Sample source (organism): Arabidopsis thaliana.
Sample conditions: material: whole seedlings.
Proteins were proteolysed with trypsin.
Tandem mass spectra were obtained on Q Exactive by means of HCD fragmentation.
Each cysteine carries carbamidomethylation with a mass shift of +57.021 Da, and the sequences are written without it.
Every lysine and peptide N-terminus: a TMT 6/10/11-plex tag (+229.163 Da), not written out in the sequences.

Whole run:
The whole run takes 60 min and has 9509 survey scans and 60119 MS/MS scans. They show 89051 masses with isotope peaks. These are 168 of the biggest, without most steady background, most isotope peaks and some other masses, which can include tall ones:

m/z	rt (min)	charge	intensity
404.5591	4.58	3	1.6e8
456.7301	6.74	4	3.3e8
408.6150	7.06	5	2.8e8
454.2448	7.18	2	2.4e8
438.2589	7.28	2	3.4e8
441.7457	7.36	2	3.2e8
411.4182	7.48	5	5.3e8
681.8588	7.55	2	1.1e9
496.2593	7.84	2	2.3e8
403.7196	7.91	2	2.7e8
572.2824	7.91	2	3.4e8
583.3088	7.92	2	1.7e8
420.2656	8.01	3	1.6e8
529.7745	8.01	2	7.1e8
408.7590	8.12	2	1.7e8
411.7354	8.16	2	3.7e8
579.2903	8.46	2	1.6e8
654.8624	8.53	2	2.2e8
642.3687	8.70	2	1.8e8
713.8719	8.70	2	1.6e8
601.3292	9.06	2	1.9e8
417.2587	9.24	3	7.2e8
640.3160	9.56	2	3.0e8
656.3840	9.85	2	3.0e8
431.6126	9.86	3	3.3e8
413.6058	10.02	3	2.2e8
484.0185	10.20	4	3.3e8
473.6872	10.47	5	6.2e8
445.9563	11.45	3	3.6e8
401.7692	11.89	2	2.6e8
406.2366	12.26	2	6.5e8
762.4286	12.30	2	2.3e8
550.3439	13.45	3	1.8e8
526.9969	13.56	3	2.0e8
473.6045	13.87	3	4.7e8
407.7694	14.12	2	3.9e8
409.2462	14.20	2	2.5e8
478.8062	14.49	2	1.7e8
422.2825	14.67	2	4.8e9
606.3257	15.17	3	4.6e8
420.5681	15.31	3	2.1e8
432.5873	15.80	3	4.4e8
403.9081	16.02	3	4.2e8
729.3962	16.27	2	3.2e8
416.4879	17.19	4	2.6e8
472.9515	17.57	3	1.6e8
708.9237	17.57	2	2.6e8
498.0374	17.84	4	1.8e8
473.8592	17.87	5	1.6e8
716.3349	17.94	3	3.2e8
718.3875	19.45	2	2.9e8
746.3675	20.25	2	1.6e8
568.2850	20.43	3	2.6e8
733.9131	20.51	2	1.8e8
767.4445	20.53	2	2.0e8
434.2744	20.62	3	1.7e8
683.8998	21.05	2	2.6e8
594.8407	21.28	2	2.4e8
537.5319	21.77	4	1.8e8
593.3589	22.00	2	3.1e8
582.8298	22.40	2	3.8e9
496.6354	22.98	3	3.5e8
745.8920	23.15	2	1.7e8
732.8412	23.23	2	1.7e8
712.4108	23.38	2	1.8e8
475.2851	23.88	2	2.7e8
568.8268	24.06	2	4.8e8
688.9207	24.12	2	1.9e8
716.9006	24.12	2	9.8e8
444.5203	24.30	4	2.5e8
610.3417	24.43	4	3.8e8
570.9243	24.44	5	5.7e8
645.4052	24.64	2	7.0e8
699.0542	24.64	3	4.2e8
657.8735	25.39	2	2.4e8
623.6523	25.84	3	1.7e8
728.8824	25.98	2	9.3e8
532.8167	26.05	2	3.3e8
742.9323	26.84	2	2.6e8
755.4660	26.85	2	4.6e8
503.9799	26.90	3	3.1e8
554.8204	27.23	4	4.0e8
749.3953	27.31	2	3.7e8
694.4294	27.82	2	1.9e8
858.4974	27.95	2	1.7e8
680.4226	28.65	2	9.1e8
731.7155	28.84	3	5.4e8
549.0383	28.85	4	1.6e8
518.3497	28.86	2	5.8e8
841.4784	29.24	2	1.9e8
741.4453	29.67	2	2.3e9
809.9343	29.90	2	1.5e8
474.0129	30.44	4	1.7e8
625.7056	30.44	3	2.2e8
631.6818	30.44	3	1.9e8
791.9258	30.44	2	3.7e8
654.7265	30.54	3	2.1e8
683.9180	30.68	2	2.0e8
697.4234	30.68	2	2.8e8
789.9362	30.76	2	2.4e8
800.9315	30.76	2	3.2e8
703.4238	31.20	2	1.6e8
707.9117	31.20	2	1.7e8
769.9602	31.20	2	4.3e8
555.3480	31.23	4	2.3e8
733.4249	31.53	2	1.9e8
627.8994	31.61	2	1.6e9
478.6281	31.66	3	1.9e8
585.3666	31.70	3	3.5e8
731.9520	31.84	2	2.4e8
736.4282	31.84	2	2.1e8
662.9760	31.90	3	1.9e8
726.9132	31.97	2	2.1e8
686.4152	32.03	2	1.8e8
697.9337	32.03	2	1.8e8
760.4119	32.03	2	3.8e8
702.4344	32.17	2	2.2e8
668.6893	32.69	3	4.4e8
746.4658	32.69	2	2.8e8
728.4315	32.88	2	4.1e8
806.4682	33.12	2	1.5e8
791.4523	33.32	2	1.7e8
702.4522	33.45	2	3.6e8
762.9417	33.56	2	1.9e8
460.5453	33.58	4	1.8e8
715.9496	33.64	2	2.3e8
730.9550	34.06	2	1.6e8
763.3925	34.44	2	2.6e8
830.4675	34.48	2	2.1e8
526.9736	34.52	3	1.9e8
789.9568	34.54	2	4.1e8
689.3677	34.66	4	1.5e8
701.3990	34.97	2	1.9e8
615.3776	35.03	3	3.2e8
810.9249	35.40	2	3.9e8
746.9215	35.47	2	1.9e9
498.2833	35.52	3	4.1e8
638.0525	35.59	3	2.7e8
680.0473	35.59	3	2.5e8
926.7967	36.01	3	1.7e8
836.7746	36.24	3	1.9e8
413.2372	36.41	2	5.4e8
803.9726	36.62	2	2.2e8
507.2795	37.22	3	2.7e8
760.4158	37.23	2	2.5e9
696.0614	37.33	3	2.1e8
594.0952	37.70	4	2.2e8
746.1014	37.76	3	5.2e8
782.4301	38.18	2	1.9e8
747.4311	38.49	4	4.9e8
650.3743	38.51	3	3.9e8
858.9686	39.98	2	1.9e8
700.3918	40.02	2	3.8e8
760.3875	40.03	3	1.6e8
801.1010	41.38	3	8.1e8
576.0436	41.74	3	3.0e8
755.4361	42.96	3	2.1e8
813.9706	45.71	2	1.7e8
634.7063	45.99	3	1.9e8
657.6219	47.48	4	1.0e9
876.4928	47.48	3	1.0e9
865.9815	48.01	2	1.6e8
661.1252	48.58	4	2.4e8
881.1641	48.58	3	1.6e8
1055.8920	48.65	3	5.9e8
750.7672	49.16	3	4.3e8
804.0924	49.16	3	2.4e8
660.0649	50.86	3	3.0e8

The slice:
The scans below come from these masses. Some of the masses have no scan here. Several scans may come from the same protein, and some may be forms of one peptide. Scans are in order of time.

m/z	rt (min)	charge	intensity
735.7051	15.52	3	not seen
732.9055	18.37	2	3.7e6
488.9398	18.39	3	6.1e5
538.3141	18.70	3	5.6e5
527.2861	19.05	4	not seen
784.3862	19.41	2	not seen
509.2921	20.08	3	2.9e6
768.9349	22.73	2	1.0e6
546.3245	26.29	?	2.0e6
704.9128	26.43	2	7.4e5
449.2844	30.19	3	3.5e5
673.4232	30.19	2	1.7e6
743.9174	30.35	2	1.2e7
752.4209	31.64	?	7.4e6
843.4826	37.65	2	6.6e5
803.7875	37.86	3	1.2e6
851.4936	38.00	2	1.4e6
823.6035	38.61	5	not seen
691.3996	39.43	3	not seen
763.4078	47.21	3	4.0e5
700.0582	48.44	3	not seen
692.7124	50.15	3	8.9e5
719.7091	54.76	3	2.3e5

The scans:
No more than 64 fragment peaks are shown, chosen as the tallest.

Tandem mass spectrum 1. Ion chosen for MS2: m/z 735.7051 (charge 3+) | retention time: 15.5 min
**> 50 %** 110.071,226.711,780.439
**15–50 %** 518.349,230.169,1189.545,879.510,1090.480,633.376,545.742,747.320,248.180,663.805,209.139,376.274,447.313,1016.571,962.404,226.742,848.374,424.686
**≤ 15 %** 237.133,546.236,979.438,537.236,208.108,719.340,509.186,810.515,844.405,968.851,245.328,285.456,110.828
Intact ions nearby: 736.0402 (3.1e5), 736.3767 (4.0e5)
Top candidate: DNCQTNQVHVFDAAK, near certain
Assignments: y1 = 376.27, y2 = 447.31, y3 = 518.35, y4 = 633.38, y5 = 780.44, y6 = 879.51, y7 = 1016.57, b4 = 747.32, b5 = 848.37, b6 = 962.40, b7 = 1090.48, b8 = 1189.55, b9^2 = 663.81, a4 = 719.34, int. VH-CO = 209.14, int. VH = 237.13, imm(H) = 110.07, whole tag = 230.17

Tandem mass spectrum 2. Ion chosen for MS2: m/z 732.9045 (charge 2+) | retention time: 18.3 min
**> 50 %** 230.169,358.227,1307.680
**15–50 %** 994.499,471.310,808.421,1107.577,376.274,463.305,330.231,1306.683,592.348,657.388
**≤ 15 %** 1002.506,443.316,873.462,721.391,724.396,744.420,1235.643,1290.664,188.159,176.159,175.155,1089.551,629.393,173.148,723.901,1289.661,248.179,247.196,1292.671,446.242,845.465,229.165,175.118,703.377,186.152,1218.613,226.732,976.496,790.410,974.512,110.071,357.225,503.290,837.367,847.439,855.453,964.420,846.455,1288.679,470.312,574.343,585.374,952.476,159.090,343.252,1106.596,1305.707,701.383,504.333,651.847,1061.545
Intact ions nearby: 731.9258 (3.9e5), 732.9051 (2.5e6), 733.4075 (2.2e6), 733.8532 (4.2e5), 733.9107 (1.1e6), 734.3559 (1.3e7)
Top candidate: QIWSEESK, near certain
Assignments: y1 = 376.27, y2 = 463.31, y3 = 592.35, y4 = 721.39, y5 = 808.42, y6 = 994.50, y7 = 1107.58, b1 = 358.23, b2 = 471.31, b3 = 657.39, b4 = 744.42, b5 = 873.46, b6 = 1002.51, y3-H2O = 574.34, y4-H2O = 703.38, y5-H2O = 790.41, y6-H2O = 976.50, b5-H2O = 855.45, a1 = 330.23, a2 = 443.32, a3 = 629.39, a5 = 845.47, a6 = 974.51, prec-H2O^2 = 723.90, prec-NH3^2 = 724.40, imm(W) = 159.09, whole tag = 230.17, a5+i = 846.46

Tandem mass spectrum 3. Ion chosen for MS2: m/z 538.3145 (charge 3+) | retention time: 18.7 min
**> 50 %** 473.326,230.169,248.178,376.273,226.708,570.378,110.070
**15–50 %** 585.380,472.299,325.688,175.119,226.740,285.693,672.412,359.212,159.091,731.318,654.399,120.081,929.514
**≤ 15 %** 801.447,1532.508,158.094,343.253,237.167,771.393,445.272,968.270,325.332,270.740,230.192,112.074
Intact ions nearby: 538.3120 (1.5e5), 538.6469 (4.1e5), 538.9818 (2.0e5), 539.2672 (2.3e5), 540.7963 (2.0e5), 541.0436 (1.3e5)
Top candidate: ELLSEQNPPK, near certain
Assignments: y1 = 376.27, y2 = 473.33, y2^2 = 237.17, y3 = 570.38, y3^2 = 285.69, b1 = 359.21, b2 = 472.30, b3 = 585.38, b4 = 672.41, b5 = 801.45, b6 = 929.51, b4-H2O = 654.40, whole tag = 230.17

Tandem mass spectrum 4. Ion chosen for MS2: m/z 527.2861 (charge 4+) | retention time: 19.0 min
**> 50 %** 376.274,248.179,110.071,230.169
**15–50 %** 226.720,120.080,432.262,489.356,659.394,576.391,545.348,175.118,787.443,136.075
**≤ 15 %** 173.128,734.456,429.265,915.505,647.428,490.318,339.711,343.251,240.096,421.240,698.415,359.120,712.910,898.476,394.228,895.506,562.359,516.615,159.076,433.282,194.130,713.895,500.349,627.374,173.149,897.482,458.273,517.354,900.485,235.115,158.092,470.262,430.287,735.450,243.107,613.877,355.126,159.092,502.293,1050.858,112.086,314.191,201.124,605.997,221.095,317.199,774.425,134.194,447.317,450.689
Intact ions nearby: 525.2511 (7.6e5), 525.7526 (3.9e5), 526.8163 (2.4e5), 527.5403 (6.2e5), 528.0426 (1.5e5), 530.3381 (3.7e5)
Top candidate: TTLNQQQDDVSASLK, very likely
Assignments: y1 = 376.27, y2 = 489.36, y3 = 576.39, y4 = 647.43, y5 = 734.46, b2 = 432.26, b3 = 545.35, b4 = 659.39, b5 = 787.44, b6 = 915.51, b6-H2O = 897.48, b6-NH3 = 898.48, a3 = 517.35, int. QDD = 359.12, whole tag = 230.17, y5+i = 735.45

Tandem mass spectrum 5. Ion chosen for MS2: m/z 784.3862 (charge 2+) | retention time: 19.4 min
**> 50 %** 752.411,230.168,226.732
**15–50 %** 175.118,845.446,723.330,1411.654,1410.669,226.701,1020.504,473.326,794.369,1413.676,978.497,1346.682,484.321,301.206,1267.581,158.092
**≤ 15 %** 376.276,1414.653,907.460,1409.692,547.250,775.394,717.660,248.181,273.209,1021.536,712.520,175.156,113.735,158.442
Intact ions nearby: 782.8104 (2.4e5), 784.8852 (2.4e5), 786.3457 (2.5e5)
Top candidate: AFCDALAQESAR, near certain
Assignments: y1 = 175.12, y8 = 845.45, y11 = 1267.58, b1 = 301.21, b4 = 723.33, b5 = 794.37, b6 = 907.46, b7 = 978.50, y1-NH3 = 158.09, a1 = 273.21, prec-H2O^2 = 775.39, whole tag = 230.17

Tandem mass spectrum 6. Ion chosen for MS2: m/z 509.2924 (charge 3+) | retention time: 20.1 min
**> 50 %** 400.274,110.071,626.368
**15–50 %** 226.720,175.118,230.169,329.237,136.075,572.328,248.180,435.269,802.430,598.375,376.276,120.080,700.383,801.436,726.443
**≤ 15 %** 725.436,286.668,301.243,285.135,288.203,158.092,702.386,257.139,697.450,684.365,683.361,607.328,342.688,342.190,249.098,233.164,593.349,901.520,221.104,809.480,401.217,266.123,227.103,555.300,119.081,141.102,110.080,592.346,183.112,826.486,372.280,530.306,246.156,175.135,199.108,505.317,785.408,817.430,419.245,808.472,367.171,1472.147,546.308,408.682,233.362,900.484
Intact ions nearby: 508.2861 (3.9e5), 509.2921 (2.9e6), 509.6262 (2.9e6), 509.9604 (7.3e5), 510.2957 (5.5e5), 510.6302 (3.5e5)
Top candidate: VAPEVTQHFIR, near certain
Assignments: y1 = 175.12, y2 = 288.20, y3 = 435.27, y4 = 572.33, y4^2 = 286.67, y5 = 700.38, y6 = 801.44, y6^2 = 401.22, b1 = 329.24, b2 = 400.27, b4 = 626.37, b5 = 725.44, b6 = 826.49, b8^2 = 546.31, y1-NH3 = 158.09, y4-NH3 = 555.30, y5-NH3 = 683.36, y5-NH3^2 = 342.19, b6-H2O = 808.47, a1 = 301.24, a2 = 372.28, a4 = 598.38, a5 = 697.45, int. PE-CO = 199.11, int. PE = 227.10, int. HF-CO = 257.14, int. QH = 266.12, int. HF = 285.14, int. TQH = 367.17, imm(H) = 110.07, imm(F) = 120.08, whole tag = 230.17

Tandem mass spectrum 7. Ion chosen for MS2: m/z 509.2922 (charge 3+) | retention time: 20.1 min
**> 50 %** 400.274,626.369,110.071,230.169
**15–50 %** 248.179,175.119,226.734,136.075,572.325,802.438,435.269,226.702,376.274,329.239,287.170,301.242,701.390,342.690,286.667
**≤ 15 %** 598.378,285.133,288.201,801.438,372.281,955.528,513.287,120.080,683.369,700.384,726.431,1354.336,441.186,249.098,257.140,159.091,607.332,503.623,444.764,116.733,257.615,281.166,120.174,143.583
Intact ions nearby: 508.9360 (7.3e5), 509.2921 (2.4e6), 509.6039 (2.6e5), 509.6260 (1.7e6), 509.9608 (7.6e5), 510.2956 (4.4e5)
The same precursor as scan 6 and at about the same time. The peaks in common include that scan's b4, y1, y2, y3, y4, y4^2, y5 and y6.
Top candidate: VAPEVTQHFIR, near certain
Assignments: y1 = 175.12, y2 = 288.20, y3 = 435.27, y4 = 572.33, y4^2 = 286.67, y5 = 700.38, y6 = 801.44, b1 = 329.24, b2 = 400.27, b4 = 626.37, y5-NH3 = 683.37, a1 = 301.24, a2 = 372.28, a4 = 598.38, prec-NH3^3 = 503.62, int. HF-CO = 257.14, int. HF = 285.13, imm(H) = 110.07, imm(F) = 120.08, whole tag = 230.17

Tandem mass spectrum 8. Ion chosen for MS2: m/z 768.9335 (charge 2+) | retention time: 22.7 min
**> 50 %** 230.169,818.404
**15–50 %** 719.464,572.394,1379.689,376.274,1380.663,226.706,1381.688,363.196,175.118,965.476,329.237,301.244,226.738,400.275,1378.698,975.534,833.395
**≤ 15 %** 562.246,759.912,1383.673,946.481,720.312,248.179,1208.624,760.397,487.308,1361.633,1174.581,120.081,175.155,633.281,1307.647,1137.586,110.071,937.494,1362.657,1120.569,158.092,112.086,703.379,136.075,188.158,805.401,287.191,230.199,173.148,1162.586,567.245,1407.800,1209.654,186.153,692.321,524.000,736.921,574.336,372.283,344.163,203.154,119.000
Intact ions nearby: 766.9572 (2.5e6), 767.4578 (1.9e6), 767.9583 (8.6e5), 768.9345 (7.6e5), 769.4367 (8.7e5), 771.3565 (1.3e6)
Top candidate: VASSEDFPVK, near certain
Assignments: y1 = 376.27, y3 = 572.39, y4 = 719.46, y8 = 1137.59, y9 = 1208.62, b1 = 329.24, b2 = 400.28, b3 = 487.31, b4 = 574.34, b5 = 703.38, b6 = 818.40, b7 = 965.48, y8-NH3 = 1120.57, a1 = 301.24, a2 = 372.28, imm(F) = 120.08, whole tag = 230.17
Probable second peptide in the scan: GCDASILLDSTR, 2+, precursor 768.90. Ions: y1 = 175.12, y3 = 363.20, b3 = 562.25, b4 = 633.28, b5 = 720.31, b6 = 833.40, b7 = 946.48, y9 = 975.53, b9 = 1174.58, b11 = 1362.66

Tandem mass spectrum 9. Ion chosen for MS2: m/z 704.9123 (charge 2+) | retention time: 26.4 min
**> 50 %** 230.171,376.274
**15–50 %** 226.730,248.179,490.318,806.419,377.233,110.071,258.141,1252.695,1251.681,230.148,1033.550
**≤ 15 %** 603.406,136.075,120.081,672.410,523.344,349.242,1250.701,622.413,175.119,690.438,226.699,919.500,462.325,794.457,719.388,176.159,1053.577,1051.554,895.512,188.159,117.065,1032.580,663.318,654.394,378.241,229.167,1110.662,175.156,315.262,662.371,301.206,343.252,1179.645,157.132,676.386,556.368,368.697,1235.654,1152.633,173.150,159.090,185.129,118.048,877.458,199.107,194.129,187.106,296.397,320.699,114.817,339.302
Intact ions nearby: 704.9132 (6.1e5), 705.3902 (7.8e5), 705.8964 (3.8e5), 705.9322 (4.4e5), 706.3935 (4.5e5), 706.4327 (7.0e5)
Top candidate: FLISGGNDK, near certain
Assignments: y1 = 376.27, y4 = 662.37, y5 = 719.39, y6 = 806.42, y7 = 919.50, y8 = 1032.58, b1 = 377.23, b2 = 490.32, b3 = 603.41, b4 = 690.44, b8 = 1033.55, a1 = 349.24, a2 = 462.33, int. ISG = 258.14, imm(F) = 120.08, whole tag = 230.17, b1+i = 378.24

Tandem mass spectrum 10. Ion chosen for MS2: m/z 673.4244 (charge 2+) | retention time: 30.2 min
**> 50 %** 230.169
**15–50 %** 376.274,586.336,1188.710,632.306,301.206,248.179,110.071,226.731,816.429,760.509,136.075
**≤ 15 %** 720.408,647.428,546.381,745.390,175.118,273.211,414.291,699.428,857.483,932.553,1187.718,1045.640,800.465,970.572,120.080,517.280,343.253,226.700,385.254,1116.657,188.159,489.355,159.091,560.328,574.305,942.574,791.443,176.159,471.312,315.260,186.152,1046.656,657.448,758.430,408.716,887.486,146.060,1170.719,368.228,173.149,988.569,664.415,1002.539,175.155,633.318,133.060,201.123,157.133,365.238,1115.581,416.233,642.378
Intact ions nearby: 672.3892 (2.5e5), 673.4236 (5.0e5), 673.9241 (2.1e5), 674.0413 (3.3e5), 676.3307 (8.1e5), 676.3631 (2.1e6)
Top candidate: ALGDLTGIK, near certain
Assignments: y1 = 376.27, y2 = 489.36, y3 = 546.38, y4 = 647.43, y5 = 760.51, y7 = 932.55, y8 = 1045.64, b1 = 301.21, b2 = 414.29, b3 = 471.31, b4 = 586.34, b5 = 699.43, b6 = 800.47, b7 = 857.48, b8 = 970.57, a1 = 273.21, a8 = 942.57, prec-H2O^2 = 664.42, whole tag = 230.17, y8+i = 1046.66

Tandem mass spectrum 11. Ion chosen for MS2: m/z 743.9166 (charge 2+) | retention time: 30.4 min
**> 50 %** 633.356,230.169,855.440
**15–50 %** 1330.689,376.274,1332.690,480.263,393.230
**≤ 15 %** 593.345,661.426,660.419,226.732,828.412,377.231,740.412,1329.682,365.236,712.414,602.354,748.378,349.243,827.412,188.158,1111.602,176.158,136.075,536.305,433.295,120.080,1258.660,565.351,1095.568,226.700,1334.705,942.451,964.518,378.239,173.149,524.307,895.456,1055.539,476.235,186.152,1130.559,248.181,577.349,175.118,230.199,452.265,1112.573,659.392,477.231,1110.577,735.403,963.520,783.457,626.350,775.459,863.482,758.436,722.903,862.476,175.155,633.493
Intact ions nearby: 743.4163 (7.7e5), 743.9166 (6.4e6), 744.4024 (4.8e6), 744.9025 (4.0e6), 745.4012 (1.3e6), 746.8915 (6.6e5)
Top candidate: FFTSDGGLGK, near certain
Assignments: y1 = 376.27, y2 = 433.30, y5 = 660.42, y6 = 775.46, y7 = 862.48, y8 = 963.52, y9 = 1110.58, b1 = 377.23, b2 = 524.31, b5 = 827.41, y6-NH3 = 758.44, a1 = 349.24, prec-NH3^2 = 735.40, imm(F) = 120.08, whole tag = 230.17, b1+i = 378.24, y7+i = 863.48

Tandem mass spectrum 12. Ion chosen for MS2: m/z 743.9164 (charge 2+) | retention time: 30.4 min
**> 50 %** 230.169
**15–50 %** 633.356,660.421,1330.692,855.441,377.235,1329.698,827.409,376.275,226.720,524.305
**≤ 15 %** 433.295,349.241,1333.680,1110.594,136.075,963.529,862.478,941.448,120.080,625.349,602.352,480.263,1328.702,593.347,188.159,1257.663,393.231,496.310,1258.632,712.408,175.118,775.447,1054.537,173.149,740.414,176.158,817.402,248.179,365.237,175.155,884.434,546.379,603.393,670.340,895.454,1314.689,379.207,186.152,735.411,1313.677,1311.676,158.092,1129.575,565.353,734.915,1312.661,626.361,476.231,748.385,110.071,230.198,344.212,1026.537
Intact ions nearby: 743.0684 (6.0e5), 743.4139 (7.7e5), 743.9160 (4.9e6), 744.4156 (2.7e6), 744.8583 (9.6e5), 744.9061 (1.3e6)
The same precursor as scan 11 and at about the same time. Recurring here: scan 11's b5, y1, y2, y5, y6, y7, y8 and y9.
Top candidate: FFTSDGGLGK, near certain
Assignments: y1 = 376.28, y2 = 433.30, y3 = 546.38, y4 = 603.39, y5 = 660.42, y6 = 775.45, y7 = 862.48, y8 = 963.53, y9 = 1110.59, b1 = 377.24, b2 = 524.31, b3 = 625.35, b5 = 827.41, b6 = 884.43, b7 = 941.45, b8 = 1054.54, a1 = 349.24, a2 = 496.31, a8 = 1026.54, prec-H2O^2 = 734.92, imm(F) = 120.08, whole tag = 230.17, b3+i = 626.36, prec-H2O^2+i = 735.41

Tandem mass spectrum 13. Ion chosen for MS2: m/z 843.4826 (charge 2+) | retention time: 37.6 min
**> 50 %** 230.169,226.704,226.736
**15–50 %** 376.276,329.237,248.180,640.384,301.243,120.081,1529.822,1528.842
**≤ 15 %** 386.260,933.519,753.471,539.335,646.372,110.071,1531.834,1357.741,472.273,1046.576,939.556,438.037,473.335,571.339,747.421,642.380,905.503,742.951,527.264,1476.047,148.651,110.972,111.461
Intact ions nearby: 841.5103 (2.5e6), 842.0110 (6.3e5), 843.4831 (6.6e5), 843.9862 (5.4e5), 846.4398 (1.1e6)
Top candidate: VGPYTWITYK, near certain
Assignments: y1 = 376.28, y2 = 539.34, y3 = 640.38, y4 = 753.47, y5 = 939.56, y9 = 1357.74, b1 = 329.24, b2 = 386.26, b4 = 646.37, b5 = 747.42, b6 = 933.52, b7 = 1046.58, a1 = 301.24, a6 = 905.50, whole tag = 230.17

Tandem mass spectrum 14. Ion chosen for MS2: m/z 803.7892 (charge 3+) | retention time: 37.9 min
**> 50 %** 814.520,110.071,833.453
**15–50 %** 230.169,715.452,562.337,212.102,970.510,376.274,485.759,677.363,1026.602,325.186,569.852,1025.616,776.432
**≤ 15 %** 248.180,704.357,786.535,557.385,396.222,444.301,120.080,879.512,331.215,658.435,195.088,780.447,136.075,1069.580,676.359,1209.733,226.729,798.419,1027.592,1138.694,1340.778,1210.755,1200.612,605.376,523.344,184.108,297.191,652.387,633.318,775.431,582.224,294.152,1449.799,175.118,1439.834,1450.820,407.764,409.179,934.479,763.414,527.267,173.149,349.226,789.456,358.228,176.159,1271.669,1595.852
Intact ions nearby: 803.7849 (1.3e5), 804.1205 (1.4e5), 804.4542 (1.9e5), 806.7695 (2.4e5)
Top candidate: TLLTGVPNLAMVHGVDGEK, near certain
Assignments: y1 = 376.27, y3 = 562.34, y4 = 677.36, y5 = 776.43, y6 = 833.45, y7 = 970.51, y7^2 = 485.76, y8 = 1069.58, y9 = 1200.61, y10 = 1271.67, y13^2 = 798.42, b1 = 331.22, b2 = 444.30, b3 = 557.39, b4 = 658.44, b5 = 715.45, b6 = 814.52, b8 = 1025.62, b9 = 1138.69, b10 = 1209.73, b11 = 1340.78, b12 = 1439.83, b13-NH3^2 = 780.45, a6 = 786.54, int. PN-CO = 184.11, int. HG = 195.09, int. PN = 212.10, int. VHG = 294.15, int. PNL = 325.19, int. PNLA = 396.22, int. HGVD = 409.18, int. PNLAM = 527.27, imm(H) = 110.07, whole tag = 230.17, b10+i = 1210.76

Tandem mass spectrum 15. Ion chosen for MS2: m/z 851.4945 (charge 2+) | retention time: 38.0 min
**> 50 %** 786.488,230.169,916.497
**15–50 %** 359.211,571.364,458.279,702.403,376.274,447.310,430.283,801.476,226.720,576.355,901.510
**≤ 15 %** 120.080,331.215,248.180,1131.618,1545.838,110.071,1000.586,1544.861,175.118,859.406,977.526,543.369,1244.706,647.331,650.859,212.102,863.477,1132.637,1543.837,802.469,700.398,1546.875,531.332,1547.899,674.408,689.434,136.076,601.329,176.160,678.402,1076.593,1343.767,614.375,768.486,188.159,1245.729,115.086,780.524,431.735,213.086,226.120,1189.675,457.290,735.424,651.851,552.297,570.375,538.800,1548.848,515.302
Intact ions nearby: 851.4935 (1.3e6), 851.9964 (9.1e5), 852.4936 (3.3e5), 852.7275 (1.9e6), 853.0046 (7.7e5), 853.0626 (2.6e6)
Top candidate: EVIMVDPLEAK, near certain
Assignments: y1 = 376.27, y2 = 447.31, y3 = 576.36, y4 = 689.43, y5 = 786.49, y6 = 901.51, y7 = 1000.59, y8 = 1131.62, y9 = 1244.71, y10 = 1343.77, b1 = 359.21, b2 = 458.28, b3 = 571.36, b4 = 702.40, b5 = 801.48, b6 = 916.50, y5-H2O = 768.49, a1 = 331.22, a2 = 430.28, a3 = 543.37, a4 = 674.41, int. DP = 213.09, whole tag = 230.17, b5+i = 802.47, y8+i = 1132.64, y9+i = 1245.73

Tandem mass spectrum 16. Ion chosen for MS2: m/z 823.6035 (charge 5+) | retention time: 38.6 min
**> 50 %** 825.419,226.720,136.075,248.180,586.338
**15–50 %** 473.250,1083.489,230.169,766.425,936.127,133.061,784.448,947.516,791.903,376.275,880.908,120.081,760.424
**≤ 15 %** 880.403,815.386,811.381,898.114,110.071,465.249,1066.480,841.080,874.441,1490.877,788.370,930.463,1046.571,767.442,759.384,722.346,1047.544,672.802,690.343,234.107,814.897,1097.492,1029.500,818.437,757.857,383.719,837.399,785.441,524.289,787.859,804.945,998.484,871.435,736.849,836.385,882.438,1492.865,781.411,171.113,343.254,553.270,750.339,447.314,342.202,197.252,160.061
Top candidate: none found

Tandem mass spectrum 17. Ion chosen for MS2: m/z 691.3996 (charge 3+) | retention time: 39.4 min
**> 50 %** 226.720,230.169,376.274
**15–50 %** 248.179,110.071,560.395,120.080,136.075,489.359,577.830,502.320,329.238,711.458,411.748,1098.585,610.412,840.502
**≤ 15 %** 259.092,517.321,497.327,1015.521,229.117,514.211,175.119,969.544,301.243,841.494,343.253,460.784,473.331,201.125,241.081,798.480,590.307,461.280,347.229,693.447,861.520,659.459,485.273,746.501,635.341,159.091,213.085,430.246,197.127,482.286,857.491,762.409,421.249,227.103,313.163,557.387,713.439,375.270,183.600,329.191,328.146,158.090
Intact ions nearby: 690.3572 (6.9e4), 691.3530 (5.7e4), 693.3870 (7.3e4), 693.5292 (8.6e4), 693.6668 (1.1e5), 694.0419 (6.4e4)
Top candidate: VPALTEEEIDSVAIK, near certain
Assignments: y1 = 376.27, y2 = 489.36, y3 = 560.40, y4 = 659.46, y5 = 746.50, y6 = 861.52, b1 = 329.24, b3 = 497.33, b4 = 610.41, b5 = 711.46, b6 = 840.50, b7 = 969.54, b8 = 1098.59, b5-H2O = 693.45, a1 = 301.24, whole tag = 230.17, b6+i = 841.49

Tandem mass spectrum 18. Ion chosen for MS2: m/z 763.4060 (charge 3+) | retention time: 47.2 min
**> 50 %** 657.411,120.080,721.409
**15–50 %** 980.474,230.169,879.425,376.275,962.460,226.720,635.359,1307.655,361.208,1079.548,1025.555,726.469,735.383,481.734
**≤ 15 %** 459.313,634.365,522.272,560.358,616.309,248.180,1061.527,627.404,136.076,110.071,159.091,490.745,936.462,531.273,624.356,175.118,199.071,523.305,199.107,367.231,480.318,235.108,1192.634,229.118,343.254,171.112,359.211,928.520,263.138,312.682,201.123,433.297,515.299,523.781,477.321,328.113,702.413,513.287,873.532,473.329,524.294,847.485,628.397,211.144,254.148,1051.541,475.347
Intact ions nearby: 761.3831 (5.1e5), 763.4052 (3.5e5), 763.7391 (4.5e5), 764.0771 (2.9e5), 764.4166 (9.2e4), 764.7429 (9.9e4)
Top candidate: EYLEDTVIDFIPTM[+15.9949]K, near certain
Assignments: y1 = 376.28, y2 = 523.31, y3 = 624.36, y3^2 = 312.68, y4 = 721.41, y4^2 = 361.21, b1 = 359.21, b2 = 522.27, b3 = 635.36, b5 = 879.43, b6 = 980.47, b7 = 1079.55, b8 = 1192.63, b9 = 1307.66, y2-CH4SO = 459.31, y3-CH4SO = 560.36, y4-CH4SO = 657.41, b6-H2O = 962.46, b7-H2O = 1061.53, a7 = 1051.54, int. PT-CO = 171.11, int. PT = 199.11, int. TV = 201.12, int. IP = 211.14, int. ID = 229.12, imm(F) = 120.08, imm(Y) = 136.08, whole tag = 230.17
Probable second peptide in the scan: IQVGVFSATMPPEALEITR, 3+, precursor 763.42. Ions: y1 = 175.12, b4 = 627.40, y6 = 702.41, b5 = 726.47, b6 = 873.53, y9 = 1025.56

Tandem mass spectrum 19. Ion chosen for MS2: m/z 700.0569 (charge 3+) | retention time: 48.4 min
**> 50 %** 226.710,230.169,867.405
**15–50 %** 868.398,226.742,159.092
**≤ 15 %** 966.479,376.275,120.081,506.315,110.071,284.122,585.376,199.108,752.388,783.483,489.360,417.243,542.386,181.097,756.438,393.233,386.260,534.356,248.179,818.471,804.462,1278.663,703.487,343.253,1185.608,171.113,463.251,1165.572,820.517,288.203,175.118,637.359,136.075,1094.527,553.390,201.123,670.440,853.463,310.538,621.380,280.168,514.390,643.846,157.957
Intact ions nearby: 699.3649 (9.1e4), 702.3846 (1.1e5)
Top candidate: YLMDDVQALKPTVF, near certain
Assignments: y4 = 463.25, y5 = 820.52, y13^2 = 853.46, b1 = 393.23, b2 = 506.32, b3 = 637.36, b4 = 752.39, b5 = 867.41, b6 = 966.48, b7 = 1094.53, b8 = 1165.57, b9 = 1278.66, b10^2 = 818.47, int. ALK = 542.39, int. QALK = 670.44, imm(F) = 120.08, imm(Y) = 136.08, whole tag = 230.17, b5+i = 868.40

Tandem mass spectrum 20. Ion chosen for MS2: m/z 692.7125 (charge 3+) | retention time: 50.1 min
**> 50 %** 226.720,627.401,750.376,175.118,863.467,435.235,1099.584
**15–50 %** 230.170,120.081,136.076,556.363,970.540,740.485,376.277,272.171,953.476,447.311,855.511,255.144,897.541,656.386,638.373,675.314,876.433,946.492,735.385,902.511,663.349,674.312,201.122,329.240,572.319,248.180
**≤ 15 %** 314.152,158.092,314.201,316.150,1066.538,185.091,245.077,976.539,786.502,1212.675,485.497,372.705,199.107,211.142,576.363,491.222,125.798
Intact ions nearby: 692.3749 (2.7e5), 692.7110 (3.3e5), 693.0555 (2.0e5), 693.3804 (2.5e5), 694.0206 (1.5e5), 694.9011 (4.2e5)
Top candidate: VLNALDDELISLDYPR picked at isotope +1, near certain
Assignments: y1 = 175.12, y2 = 272.17, y3 = 435.24, y5 = 663.35, y6 = 750.38, y7 = 863.47, y8 = 976.54, b1 = 329.24, b3 = 556.36, b4 = 627.40, b5 = 740.49, b6 = 855.51, b7 = 970.54, b8 = 1099.58, b9 = 1212.68, y1-NH3 = 158.09, y2-NH3 = 255.14, int. IS = 201.12, int. DE = 245.08, int. LIS = 314.20, int. SLD = 316.15, imm(Y) = 136.08, whole tag = 230.17

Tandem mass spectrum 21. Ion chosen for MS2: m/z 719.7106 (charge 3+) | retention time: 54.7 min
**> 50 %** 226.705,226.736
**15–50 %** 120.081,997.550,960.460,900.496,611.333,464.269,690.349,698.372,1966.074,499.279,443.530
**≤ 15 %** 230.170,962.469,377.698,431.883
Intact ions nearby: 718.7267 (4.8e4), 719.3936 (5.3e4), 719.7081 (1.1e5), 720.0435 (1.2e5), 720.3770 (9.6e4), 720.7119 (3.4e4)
Top candidate: SFFSFDSLPPLSPSPFR, very likely
Assignments: y6 = 690.35, y8 = 900.50, y9 = 997.55, y9^2 = 499.28, b2 = 464.27, b3 = 611.33, b4 = 698.37, b6 = 960.46, imm(F) = 120.08, whole tag = 230.17

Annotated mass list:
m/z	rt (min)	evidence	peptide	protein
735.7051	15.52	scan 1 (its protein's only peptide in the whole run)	DNCQTNQVHVFDAAK	F25I16.5 protein (Q9FZ82) (rests on one peptide)
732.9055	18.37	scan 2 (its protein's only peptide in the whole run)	QIWSEESK	SPP3B (rests on one peptide)
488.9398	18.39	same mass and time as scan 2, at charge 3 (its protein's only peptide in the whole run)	QIWSEESK	SPP3B (rests on one peptide)
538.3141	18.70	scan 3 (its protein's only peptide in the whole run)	ELLSEQNPPK	At3g61400 (rests on one peptide)
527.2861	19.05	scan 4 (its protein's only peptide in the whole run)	TTLNQQQDDVSASLK	Uveal autoantigen with coiled-coil/ankyrin (A0A1P8B3W0) (rests on one peptide)
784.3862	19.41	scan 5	AFCDALAQESAR	IDD5
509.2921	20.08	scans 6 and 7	VAPEVTQHFIR	PSD
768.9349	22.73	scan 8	VASSEDFPVK	PSD
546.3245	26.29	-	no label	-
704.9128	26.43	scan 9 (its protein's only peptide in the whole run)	FLISGGNDK	hypothetical protein (A0A7G2FIG7) (rests on one peptide)
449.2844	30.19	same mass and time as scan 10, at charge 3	ALGDLTGIK	IDD5 (or a close relative)
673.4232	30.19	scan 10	ALGDLTGIK	IDD5 (or a close relative)
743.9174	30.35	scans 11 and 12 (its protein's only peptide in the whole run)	FFTSDGGLGK	phosphoglucomutase (alpha-D-glucose-1,6-bisphosphate-dependent) (A0A1P8BGI7) (rests on one peptide)
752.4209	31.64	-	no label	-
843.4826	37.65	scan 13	VGPYTWITYK	LACS2
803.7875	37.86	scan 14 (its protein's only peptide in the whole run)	TLLTGVPNLAMVHGVDGEK	Pyridoxal phosphate homeostasis protein (A0A178V151) (rests on one peptide)
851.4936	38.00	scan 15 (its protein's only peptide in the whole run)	EVIMVDPLEAK	hypothetical protein (A0A7G2F1K9) (rests on one peptide)
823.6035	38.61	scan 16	no label	-
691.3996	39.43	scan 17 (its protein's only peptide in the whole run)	VPALTEEEIDSVAIK	CRYD (rests on one peptide)
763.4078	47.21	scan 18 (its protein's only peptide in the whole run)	EYLEDTVIDFIPTM[+15.9949]K	UGT85A1 (rests on one peptide)
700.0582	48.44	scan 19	YLMDDVQALKPTVF	LACS2
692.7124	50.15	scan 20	VLNALDDELISLDYPR picked at isotope +1	PSD
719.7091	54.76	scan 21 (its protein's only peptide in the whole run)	SFFSFDSLPPLSPSPFR	tRNA-dihydrouridine(47) synthase [NAD(P)(+)] (A0A7G2F6Y0) (rests on one peptide)

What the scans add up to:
- Scans 5 and 10: 2 peptides of Protein indeterminate-domain 5, chloroplastic (IDD5, Q9ZUL3). These scans cover residues 137-145 and 203-214 of its 602 residues. 1 of the peptides could also come from a close relative.
- Scans 6, 7, 8 and 20: 3 peptides of Exportin-T (PSD, Q7PC79). These scans cover residues 153-168, 430-440 and 644-653 of its 988 residues.
- Scans 13 and 19: 2 peptides of Long chain acyl-CoA synthetase 2 (LACS2, Q9XIA9). These scans cover residues 74-83 and 306-319 of its 665 residues.